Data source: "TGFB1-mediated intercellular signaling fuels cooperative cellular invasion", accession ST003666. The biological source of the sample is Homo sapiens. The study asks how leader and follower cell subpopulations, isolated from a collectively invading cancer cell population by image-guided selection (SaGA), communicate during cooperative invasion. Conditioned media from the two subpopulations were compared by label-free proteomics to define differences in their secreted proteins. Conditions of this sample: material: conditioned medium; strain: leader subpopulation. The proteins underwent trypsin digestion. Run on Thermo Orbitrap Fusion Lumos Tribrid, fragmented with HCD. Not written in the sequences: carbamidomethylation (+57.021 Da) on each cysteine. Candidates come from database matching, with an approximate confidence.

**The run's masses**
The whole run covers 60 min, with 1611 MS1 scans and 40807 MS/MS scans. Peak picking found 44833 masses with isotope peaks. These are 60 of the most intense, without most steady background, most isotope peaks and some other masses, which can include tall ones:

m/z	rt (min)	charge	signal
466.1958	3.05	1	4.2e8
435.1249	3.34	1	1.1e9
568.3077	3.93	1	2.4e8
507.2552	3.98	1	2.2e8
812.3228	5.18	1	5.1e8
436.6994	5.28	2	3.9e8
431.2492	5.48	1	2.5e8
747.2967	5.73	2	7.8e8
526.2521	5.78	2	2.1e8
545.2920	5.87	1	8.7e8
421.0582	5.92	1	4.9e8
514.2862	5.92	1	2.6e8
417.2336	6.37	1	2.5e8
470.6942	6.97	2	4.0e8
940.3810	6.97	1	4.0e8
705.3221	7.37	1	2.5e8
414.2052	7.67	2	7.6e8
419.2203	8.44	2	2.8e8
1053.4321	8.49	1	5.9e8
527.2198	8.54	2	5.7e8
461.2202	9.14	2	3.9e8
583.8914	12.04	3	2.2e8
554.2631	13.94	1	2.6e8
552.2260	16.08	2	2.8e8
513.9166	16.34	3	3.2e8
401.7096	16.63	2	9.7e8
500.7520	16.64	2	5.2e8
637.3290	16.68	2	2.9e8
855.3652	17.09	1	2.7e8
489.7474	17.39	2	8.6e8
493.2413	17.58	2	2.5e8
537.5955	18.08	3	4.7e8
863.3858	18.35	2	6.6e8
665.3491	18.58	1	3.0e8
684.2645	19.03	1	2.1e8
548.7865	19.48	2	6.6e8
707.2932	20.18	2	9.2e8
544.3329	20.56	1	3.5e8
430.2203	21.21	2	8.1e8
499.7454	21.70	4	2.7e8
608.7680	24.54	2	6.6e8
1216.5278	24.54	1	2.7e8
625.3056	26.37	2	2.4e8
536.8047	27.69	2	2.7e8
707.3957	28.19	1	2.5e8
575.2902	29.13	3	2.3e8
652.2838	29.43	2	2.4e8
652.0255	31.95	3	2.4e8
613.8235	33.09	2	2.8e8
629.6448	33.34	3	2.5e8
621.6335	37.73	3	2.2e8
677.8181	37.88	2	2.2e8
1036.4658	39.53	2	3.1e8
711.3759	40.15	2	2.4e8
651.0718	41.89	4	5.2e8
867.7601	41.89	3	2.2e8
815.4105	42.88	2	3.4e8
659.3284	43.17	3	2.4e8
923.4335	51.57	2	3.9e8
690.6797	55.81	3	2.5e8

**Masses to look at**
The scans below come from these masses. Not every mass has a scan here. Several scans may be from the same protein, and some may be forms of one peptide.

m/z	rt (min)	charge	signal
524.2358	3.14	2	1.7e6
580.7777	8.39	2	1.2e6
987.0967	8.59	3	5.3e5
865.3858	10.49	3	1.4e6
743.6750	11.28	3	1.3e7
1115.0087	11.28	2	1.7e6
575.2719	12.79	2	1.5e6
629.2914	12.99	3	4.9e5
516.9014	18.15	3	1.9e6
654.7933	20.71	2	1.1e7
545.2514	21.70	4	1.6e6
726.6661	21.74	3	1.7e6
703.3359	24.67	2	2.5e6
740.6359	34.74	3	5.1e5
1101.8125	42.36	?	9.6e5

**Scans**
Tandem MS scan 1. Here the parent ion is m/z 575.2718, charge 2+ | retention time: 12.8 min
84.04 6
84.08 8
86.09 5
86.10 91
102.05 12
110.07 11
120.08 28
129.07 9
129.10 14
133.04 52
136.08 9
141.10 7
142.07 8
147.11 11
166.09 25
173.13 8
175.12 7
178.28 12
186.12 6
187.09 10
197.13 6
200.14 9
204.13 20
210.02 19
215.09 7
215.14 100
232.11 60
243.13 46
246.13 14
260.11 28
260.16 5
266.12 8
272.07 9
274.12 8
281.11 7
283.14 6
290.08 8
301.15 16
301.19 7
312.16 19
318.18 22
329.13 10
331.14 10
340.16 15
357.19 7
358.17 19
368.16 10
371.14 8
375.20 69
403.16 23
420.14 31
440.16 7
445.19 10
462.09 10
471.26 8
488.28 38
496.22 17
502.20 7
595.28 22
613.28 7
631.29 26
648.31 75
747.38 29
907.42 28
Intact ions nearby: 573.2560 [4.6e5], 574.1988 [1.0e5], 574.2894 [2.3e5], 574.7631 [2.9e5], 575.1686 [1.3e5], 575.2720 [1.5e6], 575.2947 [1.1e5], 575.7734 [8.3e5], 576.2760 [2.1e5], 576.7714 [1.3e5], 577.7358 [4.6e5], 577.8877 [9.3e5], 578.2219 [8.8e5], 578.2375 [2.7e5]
What each peak is: y1 = 147.11 | y2 = 204.13 | y3 = 318.18 | y4 = 375.20 | y5 = 488.28 | y6 = 648.31 | y7 = 747.38 | y8 = 907.42 | b2 = 243.13 | b3 = 403.16 | y1-H2O = 129.10 | y2-H2O = 186.12 | y3-NH3 = 301.15 | y4-H2O = 357.19 | y4-NH3 = 358.17 | y5-NH3 = 471.26 | y6-NH3 = 631.29 | a2 = 215.14 | int. CV-CO = 232.11 | int. CL-CO = 246.13 | int. CV = 260.11 | int. EC-H2O = 272.07 | int. CL = 274.12 | int. EC = 290.08 | int. CLG = 331.14 | int. CVC = 420.14 | int. CLGN = 445.19 | E-H2O immonium = 84.04 | K-NH3 immonium = 84.08 | L/I immonium = 86.10 | E immonium = 102.05 | C(cam) immonium = 133.04
Possible peptides:
* LECVCLGNGK: 0.99
Source protein: Fibronectin (FN1, P02751)

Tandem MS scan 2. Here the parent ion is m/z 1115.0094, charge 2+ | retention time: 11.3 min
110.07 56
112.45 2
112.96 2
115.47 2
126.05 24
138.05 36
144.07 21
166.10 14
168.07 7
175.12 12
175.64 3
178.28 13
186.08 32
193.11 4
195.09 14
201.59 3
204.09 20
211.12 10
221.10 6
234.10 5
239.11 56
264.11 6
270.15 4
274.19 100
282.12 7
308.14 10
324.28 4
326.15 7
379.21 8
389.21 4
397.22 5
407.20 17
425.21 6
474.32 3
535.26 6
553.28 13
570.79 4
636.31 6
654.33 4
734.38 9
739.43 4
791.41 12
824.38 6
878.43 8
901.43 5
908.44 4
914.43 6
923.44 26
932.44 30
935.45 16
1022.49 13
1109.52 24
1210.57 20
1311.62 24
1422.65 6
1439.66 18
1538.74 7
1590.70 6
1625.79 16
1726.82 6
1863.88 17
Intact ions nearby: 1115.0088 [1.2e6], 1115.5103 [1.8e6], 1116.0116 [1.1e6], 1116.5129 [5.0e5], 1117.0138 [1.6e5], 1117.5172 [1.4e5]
What each peak is: y1 = 175.12 | y2 = 274.19 | y3 = 389.21 | y6 = 734.38 | y7 = 791.41 | y8 = 878.43 | y9 = 935.45 | y10 = 1022.49 | y11 = 1109.52 | y12 = 1210.57 | y13 = 1311.62 | y14 = 1439.66 | y15 = 1538.74 | y16 = 1625.79 | y17 = 1726.82 | b2 = 239.11 | b3 = 326.15 | b4 = 425.21 | b5 = 553.28 | b6 = 654.33 | b16 = 1590.70 | y14-NH3 = 1422.65 | b2-H2O = 221.10 | b3-H2O = 308.14 | b4-H2O = 407.20 | b5-H2O = 535.26 | b6-H2O = 636.31 | b8-H2O = 824.38 | a2 = 211.12 | a4 = 397.22 | ox HexNAc fragment = 138.05 | ox HexNAc fragment = 144.07 | ox HexNAc-2H2O = 168.07 | ox HexNAc-H2O = 186.08 | ox HexNAc = 204.09 | Y0++ = 932.44 | Y0 = 1863.88 | H immonium = 110.07
Possible peptides:
* HTSVQTTSSGSGPFTDVR, carrying O-linked sugar of composition HexNAc1Hex1 (+365.132 Da) at an undetermined site: 0.90
Source protein: Fibronectin (FN1, P02751)

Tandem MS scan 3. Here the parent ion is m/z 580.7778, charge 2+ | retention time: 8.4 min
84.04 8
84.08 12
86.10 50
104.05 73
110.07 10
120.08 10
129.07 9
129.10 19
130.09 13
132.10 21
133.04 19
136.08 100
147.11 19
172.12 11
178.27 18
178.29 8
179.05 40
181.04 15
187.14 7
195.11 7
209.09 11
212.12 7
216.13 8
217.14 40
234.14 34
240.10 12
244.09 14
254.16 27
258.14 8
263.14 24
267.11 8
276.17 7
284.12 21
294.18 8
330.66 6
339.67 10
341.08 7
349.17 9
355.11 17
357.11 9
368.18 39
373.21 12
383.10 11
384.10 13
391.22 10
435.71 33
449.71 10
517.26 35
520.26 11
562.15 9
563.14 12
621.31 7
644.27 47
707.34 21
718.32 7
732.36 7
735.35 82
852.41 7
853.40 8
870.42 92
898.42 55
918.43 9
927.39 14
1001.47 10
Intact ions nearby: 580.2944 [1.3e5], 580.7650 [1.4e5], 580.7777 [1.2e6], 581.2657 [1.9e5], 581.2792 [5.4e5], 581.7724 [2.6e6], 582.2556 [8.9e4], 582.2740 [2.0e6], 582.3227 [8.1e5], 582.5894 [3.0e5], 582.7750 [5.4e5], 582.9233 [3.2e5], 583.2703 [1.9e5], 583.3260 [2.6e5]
What each peak is: y1 = 132.10 | y2 = 263.14 | b2 = 254.16 | b3 = 391.22 | b4 = 520.26 | b5 = 621.31 | b6++ = 339.67 | b7 = 735.35 | b7++ = 368.18 | b8 = 898.42 | b8++ = 449.71 | b3-H2O = 373.21 | b6-H2O++ = 330.66 | b7-NH3 = 718.32 | a8 = 870.42 | E-H2O immonium = 84.04 | L/I immonium = 86.10 | M immonium = 104.05 | H immonium = 110.07 | Y immonium = 136.08
Possible peptides:
* RPHETGGYML: 0.99
Source protein: Fibronectin (FN1, P02751)

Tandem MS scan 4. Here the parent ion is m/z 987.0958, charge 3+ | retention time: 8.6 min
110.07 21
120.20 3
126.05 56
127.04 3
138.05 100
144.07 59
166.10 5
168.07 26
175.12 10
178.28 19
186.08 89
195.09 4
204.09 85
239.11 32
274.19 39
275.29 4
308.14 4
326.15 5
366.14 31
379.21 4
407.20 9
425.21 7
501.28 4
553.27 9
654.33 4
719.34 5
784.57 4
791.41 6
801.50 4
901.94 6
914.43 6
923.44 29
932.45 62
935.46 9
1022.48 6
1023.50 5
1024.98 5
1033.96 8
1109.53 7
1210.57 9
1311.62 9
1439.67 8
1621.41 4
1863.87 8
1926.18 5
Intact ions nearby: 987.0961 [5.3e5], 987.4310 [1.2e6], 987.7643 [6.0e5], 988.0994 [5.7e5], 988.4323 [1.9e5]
What each peak is: y1 = 175.12 | y2 = 274.19 | y7 = 791.41 | y9 = 935.46 | y10 = 1022.48 | y11 = 1109.53 | y12 = 1210.57 | y13 = 1311.62 | y14 = 1439.67 | b2 = 239.11 | b3 = 326.15 | b4 = 425.21 | b5 = 553.27 | b6 = 654.33 | b3-H2O = 308.14 | b4-H2O = 407.20 | ox HexNAc fragment = 138.05 | ox HexNAc fragment = 144.07 | ox HexNAc-2H2O = 168.07 | ox HexNAc-H2O = 186.08 | ox HexNAc = 204.09 | ox HexHexNAc = 366.14 | Y0++ = 932.45 | Y0 = 1863.87 | H immonium = 110.07
Possible peptides:
* HTSVQTTSSGSGPFTDVR with O-linked sugar of composition HexNAc3Hex3 (+1095.397 Da) (unlocalised): 0.90
Source protein: Fibronectin (FN1, P02751)

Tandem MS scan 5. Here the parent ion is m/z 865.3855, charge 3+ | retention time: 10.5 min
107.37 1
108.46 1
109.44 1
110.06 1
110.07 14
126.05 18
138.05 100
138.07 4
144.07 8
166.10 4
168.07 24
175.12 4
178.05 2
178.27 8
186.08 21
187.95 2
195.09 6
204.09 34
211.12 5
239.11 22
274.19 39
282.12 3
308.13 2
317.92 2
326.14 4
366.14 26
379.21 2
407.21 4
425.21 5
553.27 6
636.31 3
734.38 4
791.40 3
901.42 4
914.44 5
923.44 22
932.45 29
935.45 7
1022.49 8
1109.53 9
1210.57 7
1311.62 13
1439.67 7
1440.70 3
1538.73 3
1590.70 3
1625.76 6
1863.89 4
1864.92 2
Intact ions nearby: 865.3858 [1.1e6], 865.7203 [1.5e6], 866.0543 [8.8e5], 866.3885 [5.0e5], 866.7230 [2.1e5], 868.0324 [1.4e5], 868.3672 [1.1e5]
What each peak is: y1 = 175.12 | y2 = 274.19 | y6 = 734.38 | y7 = 791.40 | y9 = 935.45 | y10 = 1022.49 | y11 = 1109.53 | y12 = 1210.57 | y13 = 1311.62 | y14 = 1439.67 | y15 = 1538.73 | y16 = 1625.76 | b2 = 239.11 | b3 = 326.14 | b4 = 425.21 | b5 = 553.27 | b16 = 1590.70 | b3-H2O = 308.13 | b4-H2O = 407.21 | b6-H2O = 636.31 | a2 = 211.12 | ox HexNAc fragment = 138.05 | ox HexNAc fragment = 144.07 | ox HexNAc-2H2O = 168.07 | ox HexNAc-H2O = 186.08 | ox HexNAc = 204.09 | ox HexHexNAc = 366.14 | Y0++ = 932.45 | Y0 = 1863.89 | H immonium = 110.07
Possible peptides:
* HTSVQTTSSGSGPFTDVR with O-linked sugar of composition HexNAc2Hex2 (+730.264 Da); the site is not settled: 0.90
Source protein: Fibronectin (FN1, P02751)

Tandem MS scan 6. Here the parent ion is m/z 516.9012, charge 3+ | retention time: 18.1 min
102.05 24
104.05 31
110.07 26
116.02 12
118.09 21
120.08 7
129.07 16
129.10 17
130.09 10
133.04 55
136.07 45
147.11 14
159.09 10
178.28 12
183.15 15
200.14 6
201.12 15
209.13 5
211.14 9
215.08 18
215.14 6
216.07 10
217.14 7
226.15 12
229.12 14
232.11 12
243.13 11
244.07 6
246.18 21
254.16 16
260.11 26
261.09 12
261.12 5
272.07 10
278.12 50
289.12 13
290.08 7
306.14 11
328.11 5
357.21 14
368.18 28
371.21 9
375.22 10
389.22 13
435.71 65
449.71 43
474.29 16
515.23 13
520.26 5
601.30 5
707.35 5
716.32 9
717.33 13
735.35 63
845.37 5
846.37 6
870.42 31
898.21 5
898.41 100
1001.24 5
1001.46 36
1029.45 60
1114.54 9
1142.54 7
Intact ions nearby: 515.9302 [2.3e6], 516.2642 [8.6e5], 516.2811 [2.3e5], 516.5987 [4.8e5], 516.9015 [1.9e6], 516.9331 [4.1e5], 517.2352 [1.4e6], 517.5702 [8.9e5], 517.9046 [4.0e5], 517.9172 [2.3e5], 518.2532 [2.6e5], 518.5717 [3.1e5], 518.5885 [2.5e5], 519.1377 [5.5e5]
Compared with scan 3, this peptide measures about 388.14 Da heavier. Recurring here: that scan's b2, b4, b7, b7++, b8 and b8++.
What each peak is: y1 = 118.09 | y2 = 278.12 | b2 = 254.16 | b4 = 520.26 | b7 = 735.35 | b7++ = 368.18 | b8 = 898.41 | b8++ = 449.71 | b9 = 1029.45 | b9++ = 515.23 | b10 = 1142.54 | y2-H2O = 260.11 | a7 = 707.35 | a8 = 870.42 | a9 = 1001.46 | a10 = 1114.54 | int. LE-CO = 215.14 | int. LE = 243.13 | int. EC-H2O = 272.07 | int. EC = 290.08 | E immonium = 102.05 | M immonium = 104.05 | H immonium = 110.07 | C(cam) immonium = 133.04 | Y immonium = 136.07
Possible peptides:
* RPHETGGYMLECV: 0.99
Source protein: Fibronectin (FN1, P02751)

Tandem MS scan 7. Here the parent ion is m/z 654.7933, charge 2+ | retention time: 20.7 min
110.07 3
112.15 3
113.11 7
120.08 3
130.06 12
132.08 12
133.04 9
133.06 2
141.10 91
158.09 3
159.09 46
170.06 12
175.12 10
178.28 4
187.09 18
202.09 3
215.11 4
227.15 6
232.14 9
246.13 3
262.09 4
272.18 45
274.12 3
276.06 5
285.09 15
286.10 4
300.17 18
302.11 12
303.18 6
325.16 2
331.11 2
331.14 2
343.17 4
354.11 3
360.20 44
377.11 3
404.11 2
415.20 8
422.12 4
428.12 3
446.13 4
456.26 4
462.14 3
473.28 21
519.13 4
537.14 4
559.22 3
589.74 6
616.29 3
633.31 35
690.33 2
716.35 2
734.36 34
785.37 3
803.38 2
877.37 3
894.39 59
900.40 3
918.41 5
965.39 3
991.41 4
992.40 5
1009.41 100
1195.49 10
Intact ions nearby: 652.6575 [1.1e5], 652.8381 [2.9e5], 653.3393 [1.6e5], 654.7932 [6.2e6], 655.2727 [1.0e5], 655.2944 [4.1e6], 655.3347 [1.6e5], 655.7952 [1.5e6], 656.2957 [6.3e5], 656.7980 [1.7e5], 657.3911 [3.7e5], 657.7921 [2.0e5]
What each peak is: y1 = 175.12 | y2 = 232.14 | y3 = 303.18 | y4 = 360.20 | y5 = 473.28 | y6 = 633.31 | y7 = 734.36 | y8 = 894.39 | y9 = 1009.41 | y10 = 1195.49 | b2 = 300.17 | b3 = 415.20 | y1-NH3 = 158.09 | y2-NH3 = 215.11 | y4-NH3 = 343.17 | y5-NH3 = 456.26 | y6-NH3 = 616.29 | y7-H2O = 716.35 | y8-NH3 = 877.37 | y9-H2O = 991.41 | y9-NH3 = 992.40 | y10-NH3++ = 589.74 | a2 = 272.18 | int. CI-CO = 246.13 | int. CT = 262.09 | int. CI = 274.12 | int. DC = 276.06 | int. WD = 302.11 | int. CIG = 331.14 | int. DCT = 377.11 | int. CTC-H2O = 404.11 | int. CTC = 422.12 | int. WDC = 462.14 | int. DCTC = 537.14 | C(cam) immonium = 133.04 | W immonium = 159.09
Possible peptides:
* IWDCTCIGAGR: 0.99
Source protein: Fibronectin (FN1, P02751)

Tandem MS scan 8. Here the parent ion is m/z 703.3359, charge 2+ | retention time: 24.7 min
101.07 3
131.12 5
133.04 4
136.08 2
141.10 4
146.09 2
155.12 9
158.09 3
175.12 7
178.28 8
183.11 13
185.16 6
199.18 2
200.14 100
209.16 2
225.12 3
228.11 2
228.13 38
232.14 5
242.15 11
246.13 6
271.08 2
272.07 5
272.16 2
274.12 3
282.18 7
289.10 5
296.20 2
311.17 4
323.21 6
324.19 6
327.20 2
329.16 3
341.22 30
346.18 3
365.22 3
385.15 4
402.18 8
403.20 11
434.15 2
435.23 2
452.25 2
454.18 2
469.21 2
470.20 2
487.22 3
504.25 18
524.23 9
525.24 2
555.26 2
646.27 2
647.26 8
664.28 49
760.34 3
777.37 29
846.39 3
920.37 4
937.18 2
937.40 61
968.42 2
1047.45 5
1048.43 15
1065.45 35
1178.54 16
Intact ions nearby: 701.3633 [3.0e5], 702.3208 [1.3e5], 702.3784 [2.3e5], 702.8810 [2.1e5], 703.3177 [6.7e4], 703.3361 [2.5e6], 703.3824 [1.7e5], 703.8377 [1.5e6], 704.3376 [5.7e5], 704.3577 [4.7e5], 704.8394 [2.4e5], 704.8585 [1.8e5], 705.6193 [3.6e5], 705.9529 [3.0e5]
What each peak is: y1 = 175.12 | y2 = 232.14 | y3 = 346.18 | y4 = 403.20 | y5 = 504.25 | y6 = 664.28 | y7 = 777.37 | y8 = 937.40 | y9 = 1065.45 | y10 = 1178.54 | b2 = 228.13 | b3 = 341.22 | y1-NH3 = 158.09 | y3-NH3 = 329.16 | y5-NH3 = 487.22 | y6-H2O = 646.27 | y6-NH3 = 647.26 | y7-NH3 = 760.34 | y8-NH3 = 920.37 | y9-H2O = 1047.45 | y9-NH3 = 1048.43 | y9-H2O++ = 524.23 | b3-H2O = 323.21 | b3-NH3 = 324.19 | b4-NH3 = 452.25 | a2 = 200.14 | int. LQ = 242.15 | int. CI-CO = 246.13 | int. CI = 274.12 | int. QC = 289.10 | int. LQC = 402.18 | int. CIC = 434.15 | Q immonium = 101.07 | C(cam) immonium = 133.04
Possible peptides:
* NLLQCICTGNGR: 0.99
Source protein: Fibronectin (FN1, P02751)

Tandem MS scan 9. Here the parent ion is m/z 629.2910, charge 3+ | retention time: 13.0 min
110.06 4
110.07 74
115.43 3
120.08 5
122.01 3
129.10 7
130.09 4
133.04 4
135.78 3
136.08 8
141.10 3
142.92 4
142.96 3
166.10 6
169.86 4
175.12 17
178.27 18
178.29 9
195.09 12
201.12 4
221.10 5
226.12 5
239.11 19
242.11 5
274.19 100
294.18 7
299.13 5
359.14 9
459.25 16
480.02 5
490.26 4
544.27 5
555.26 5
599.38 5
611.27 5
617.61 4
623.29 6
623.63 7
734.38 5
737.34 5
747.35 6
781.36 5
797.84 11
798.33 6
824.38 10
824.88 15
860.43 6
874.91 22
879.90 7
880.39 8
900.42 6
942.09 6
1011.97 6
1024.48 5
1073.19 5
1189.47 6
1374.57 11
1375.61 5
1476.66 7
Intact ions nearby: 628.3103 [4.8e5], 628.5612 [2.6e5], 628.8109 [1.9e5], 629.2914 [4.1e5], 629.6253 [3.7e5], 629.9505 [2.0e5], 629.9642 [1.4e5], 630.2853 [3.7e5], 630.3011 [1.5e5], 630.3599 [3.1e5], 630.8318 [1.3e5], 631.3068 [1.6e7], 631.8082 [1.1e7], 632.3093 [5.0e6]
What each peak is: none made
Possible peptides: unidentified

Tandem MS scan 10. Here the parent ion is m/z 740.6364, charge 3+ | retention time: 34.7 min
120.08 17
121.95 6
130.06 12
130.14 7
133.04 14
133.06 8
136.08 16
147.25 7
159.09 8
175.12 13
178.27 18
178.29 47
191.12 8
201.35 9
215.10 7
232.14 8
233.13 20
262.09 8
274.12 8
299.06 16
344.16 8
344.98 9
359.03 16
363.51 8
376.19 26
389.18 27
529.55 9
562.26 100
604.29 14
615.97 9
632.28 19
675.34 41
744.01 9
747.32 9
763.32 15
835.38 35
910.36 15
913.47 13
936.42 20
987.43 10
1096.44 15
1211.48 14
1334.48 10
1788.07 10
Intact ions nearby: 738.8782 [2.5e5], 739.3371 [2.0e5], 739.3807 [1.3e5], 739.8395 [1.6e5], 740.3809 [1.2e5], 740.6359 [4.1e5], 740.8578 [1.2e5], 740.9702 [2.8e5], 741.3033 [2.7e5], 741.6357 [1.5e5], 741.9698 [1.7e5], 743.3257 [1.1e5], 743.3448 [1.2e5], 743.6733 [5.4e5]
What each peak is: y1 = 175.12 | y2 = 232.14 | y4 = 376.19 | y6 = 562.26 | y7 = 675.34 | y8 = 835.38 | y9 = 936.42 | y10 = 1096.44 | y11 = 1211.48 | b3 = 389.18 | b5 = 632.28 | b6 = 763.32 | b7 = 910.36 | a2 = 233.13 | a5 = 604.29 | int. VD = 215.10 | int. CT = 262.09 | int. CL = 274.12 | C(cam) immonium = 133.04 | Y immonium = 136.08 | W immonium = 159.09
Possible peptides:
* PYQGWMM(ox)VDCTCLGEGSGR: 0.95
Source protein: Fibronectin (FN1, P02751)

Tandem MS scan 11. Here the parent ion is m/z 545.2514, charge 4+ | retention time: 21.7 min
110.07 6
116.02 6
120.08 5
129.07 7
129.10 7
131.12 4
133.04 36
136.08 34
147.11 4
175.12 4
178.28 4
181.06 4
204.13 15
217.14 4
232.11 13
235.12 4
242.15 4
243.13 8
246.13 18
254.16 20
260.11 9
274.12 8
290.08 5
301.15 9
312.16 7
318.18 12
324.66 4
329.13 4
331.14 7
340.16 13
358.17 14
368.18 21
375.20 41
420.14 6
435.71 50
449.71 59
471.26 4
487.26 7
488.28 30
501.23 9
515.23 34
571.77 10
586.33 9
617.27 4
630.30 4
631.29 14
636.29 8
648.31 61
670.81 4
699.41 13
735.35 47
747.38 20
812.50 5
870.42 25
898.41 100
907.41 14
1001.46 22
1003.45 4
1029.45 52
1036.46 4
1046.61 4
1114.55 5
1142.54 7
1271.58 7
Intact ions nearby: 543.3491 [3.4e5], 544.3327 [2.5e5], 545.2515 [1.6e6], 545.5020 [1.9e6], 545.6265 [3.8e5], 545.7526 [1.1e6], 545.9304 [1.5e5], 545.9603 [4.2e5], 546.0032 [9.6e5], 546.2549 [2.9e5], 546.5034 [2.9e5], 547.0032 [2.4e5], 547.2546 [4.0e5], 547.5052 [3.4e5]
Compared with scan 6, this peptide measures about 629.29 Da heavier. Shared peaks include scan 6's b2, b7, b7++, b8, b8++, b9, b9++ and b10. Moved by the same mass: scan 6's y1 to 747.38 (y7 here), y2 to 907.41 (y8 here).
What each peak is: y1 = 147.11 | y2 = 204.13 | y3 = 318.18 | y4 = 375.20 | y5 = 488.28 | y6 = 648.31 | y6++ = 324.66 | y7 = 747.38 | y8 = 907.41 | y9 = 1036.46 | b2 = 254.16 | b7 = 735.35 | b7++ = 368.18 | b8 = 898.41 | b8++ = 449.71 | b9 = 1029.45 | b9++ = 515.23 | b10 = 1142.54 | b10++ = 571.77 | b11 = 1271.58 | b11++ = 636.29 | y1-H2O = 129.10 | y3-NH3 = 301.15 | y4-NH3 = 358.17 | y5-NH3 = 471.26 | y6-NH3 = 631.29 | a8 = 870.42 | a9 = 1001.46 | a10 = 1114.55 | int. CV-CO = 232.11 | int. PH = 235.12 | int. LE = 243.13 | int. CL-CO = 246.13 | int. CV = 260.11 | int. CL = 274.12 | int. EC = 290.08 | int. CLG = 331.14 | int. CVC = 420.14 | H immonium = 110.07 | C(cam) immonium = 133.04 | Y immonium = 136.08
Possible peptides:
* RPHETGGYMLECVCLGNGK: 0.99
Source protein: Fibronectin (FN1, P02751)

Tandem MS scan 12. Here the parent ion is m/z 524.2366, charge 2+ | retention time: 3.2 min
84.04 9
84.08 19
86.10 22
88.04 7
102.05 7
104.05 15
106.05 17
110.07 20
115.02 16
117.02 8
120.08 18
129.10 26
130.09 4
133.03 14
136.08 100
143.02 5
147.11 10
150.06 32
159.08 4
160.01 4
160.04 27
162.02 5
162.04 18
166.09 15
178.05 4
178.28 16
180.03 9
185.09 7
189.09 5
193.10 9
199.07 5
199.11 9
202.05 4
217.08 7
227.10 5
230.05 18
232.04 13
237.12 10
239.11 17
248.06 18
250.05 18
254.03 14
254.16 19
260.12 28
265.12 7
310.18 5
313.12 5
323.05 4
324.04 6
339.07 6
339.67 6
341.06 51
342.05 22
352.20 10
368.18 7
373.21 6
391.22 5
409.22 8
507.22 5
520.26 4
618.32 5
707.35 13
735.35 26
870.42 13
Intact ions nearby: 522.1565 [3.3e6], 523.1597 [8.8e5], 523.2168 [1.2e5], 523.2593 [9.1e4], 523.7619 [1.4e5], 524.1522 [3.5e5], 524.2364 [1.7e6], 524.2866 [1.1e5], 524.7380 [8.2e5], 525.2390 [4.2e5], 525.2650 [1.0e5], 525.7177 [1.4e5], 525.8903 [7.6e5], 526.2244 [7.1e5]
Against scan 3, the neutral mass is about 113.08 Da lighter. Recurring here: scan 3's b2, b3, b4, b6++, b7 and b7++. Moved by the same mass: that scan's y2 to 150.06 (y1 here).
What each peak is: y1 = 150.06 | y2 = 313.12 | b2 = 254.16 | b3 = 391.22 | b4 = 520.26 | b6++ = 339.67 | b7 = 735.35 | b7++ = 368.18 | b3-H2O = 373.21 | a7 = 707.35 | E-H2O immonium = 84.04 | E immonium = 102.05 | M immonium = 104.05 | H immonium = 110.07 | Y immonium = 136.08
Possible peptides:
* RPHETGGYM: 0.99
Source protein: Fibronectin (FN1, P02751)

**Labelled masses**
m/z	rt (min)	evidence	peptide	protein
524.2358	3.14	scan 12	RPHETGGYM	FN1
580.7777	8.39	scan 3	RPHETGGYML	FN1
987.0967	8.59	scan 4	HTSVQTTSSGSGPFTDVR, carrying O-linked sugar of composition HexNAc3Hex3 (+1095.397 Da) at an undetermined site	FN1
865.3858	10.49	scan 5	HTSVQTTSSGSGPFTDVR with O-linked sugar of composition HexNAc2Hex2 (+730.264 Da) (unlocalised)	FN1
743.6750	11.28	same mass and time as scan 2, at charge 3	HTSVQTTSSGSGPFTDVR, carrying O-linked sugar of composition HexNAc1Hex1 (+365.132 Da) at an undetermined site	FN1
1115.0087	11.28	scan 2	HTSVQTTSSGSGPFTDVR plus O-linked sugar of composition HexNAc1Hex1 (+365.132 Da), site not determined	FN1
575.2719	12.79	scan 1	LECVCLGNGK	FN1
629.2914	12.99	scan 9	unknown	-
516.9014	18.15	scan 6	RPHETGGYMLECV	FN1
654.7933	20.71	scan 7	IWDCTCIGAGR	FN1
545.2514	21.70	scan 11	RPHETGGYMLECVCLGNGK	FN1
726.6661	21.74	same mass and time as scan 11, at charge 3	RPHETGGYMLECVCLGNGK	FN1
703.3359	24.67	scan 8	NLLQCICTGNGR	FN1
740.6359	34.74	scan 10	PYQGWMM(ox)VDCTCLGEGSGR	FN1
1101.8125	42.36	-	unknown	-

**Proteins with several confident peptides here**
- Scans 1, 2, 3, 4, 5, 6, 7, 8, 10, 11 and 12: 9 peptides of Fibronectin (FN1, P02751). These scans cover residues 120-130, 156-174, 204-222, 254-265 and 273-290 of its 2477 residues.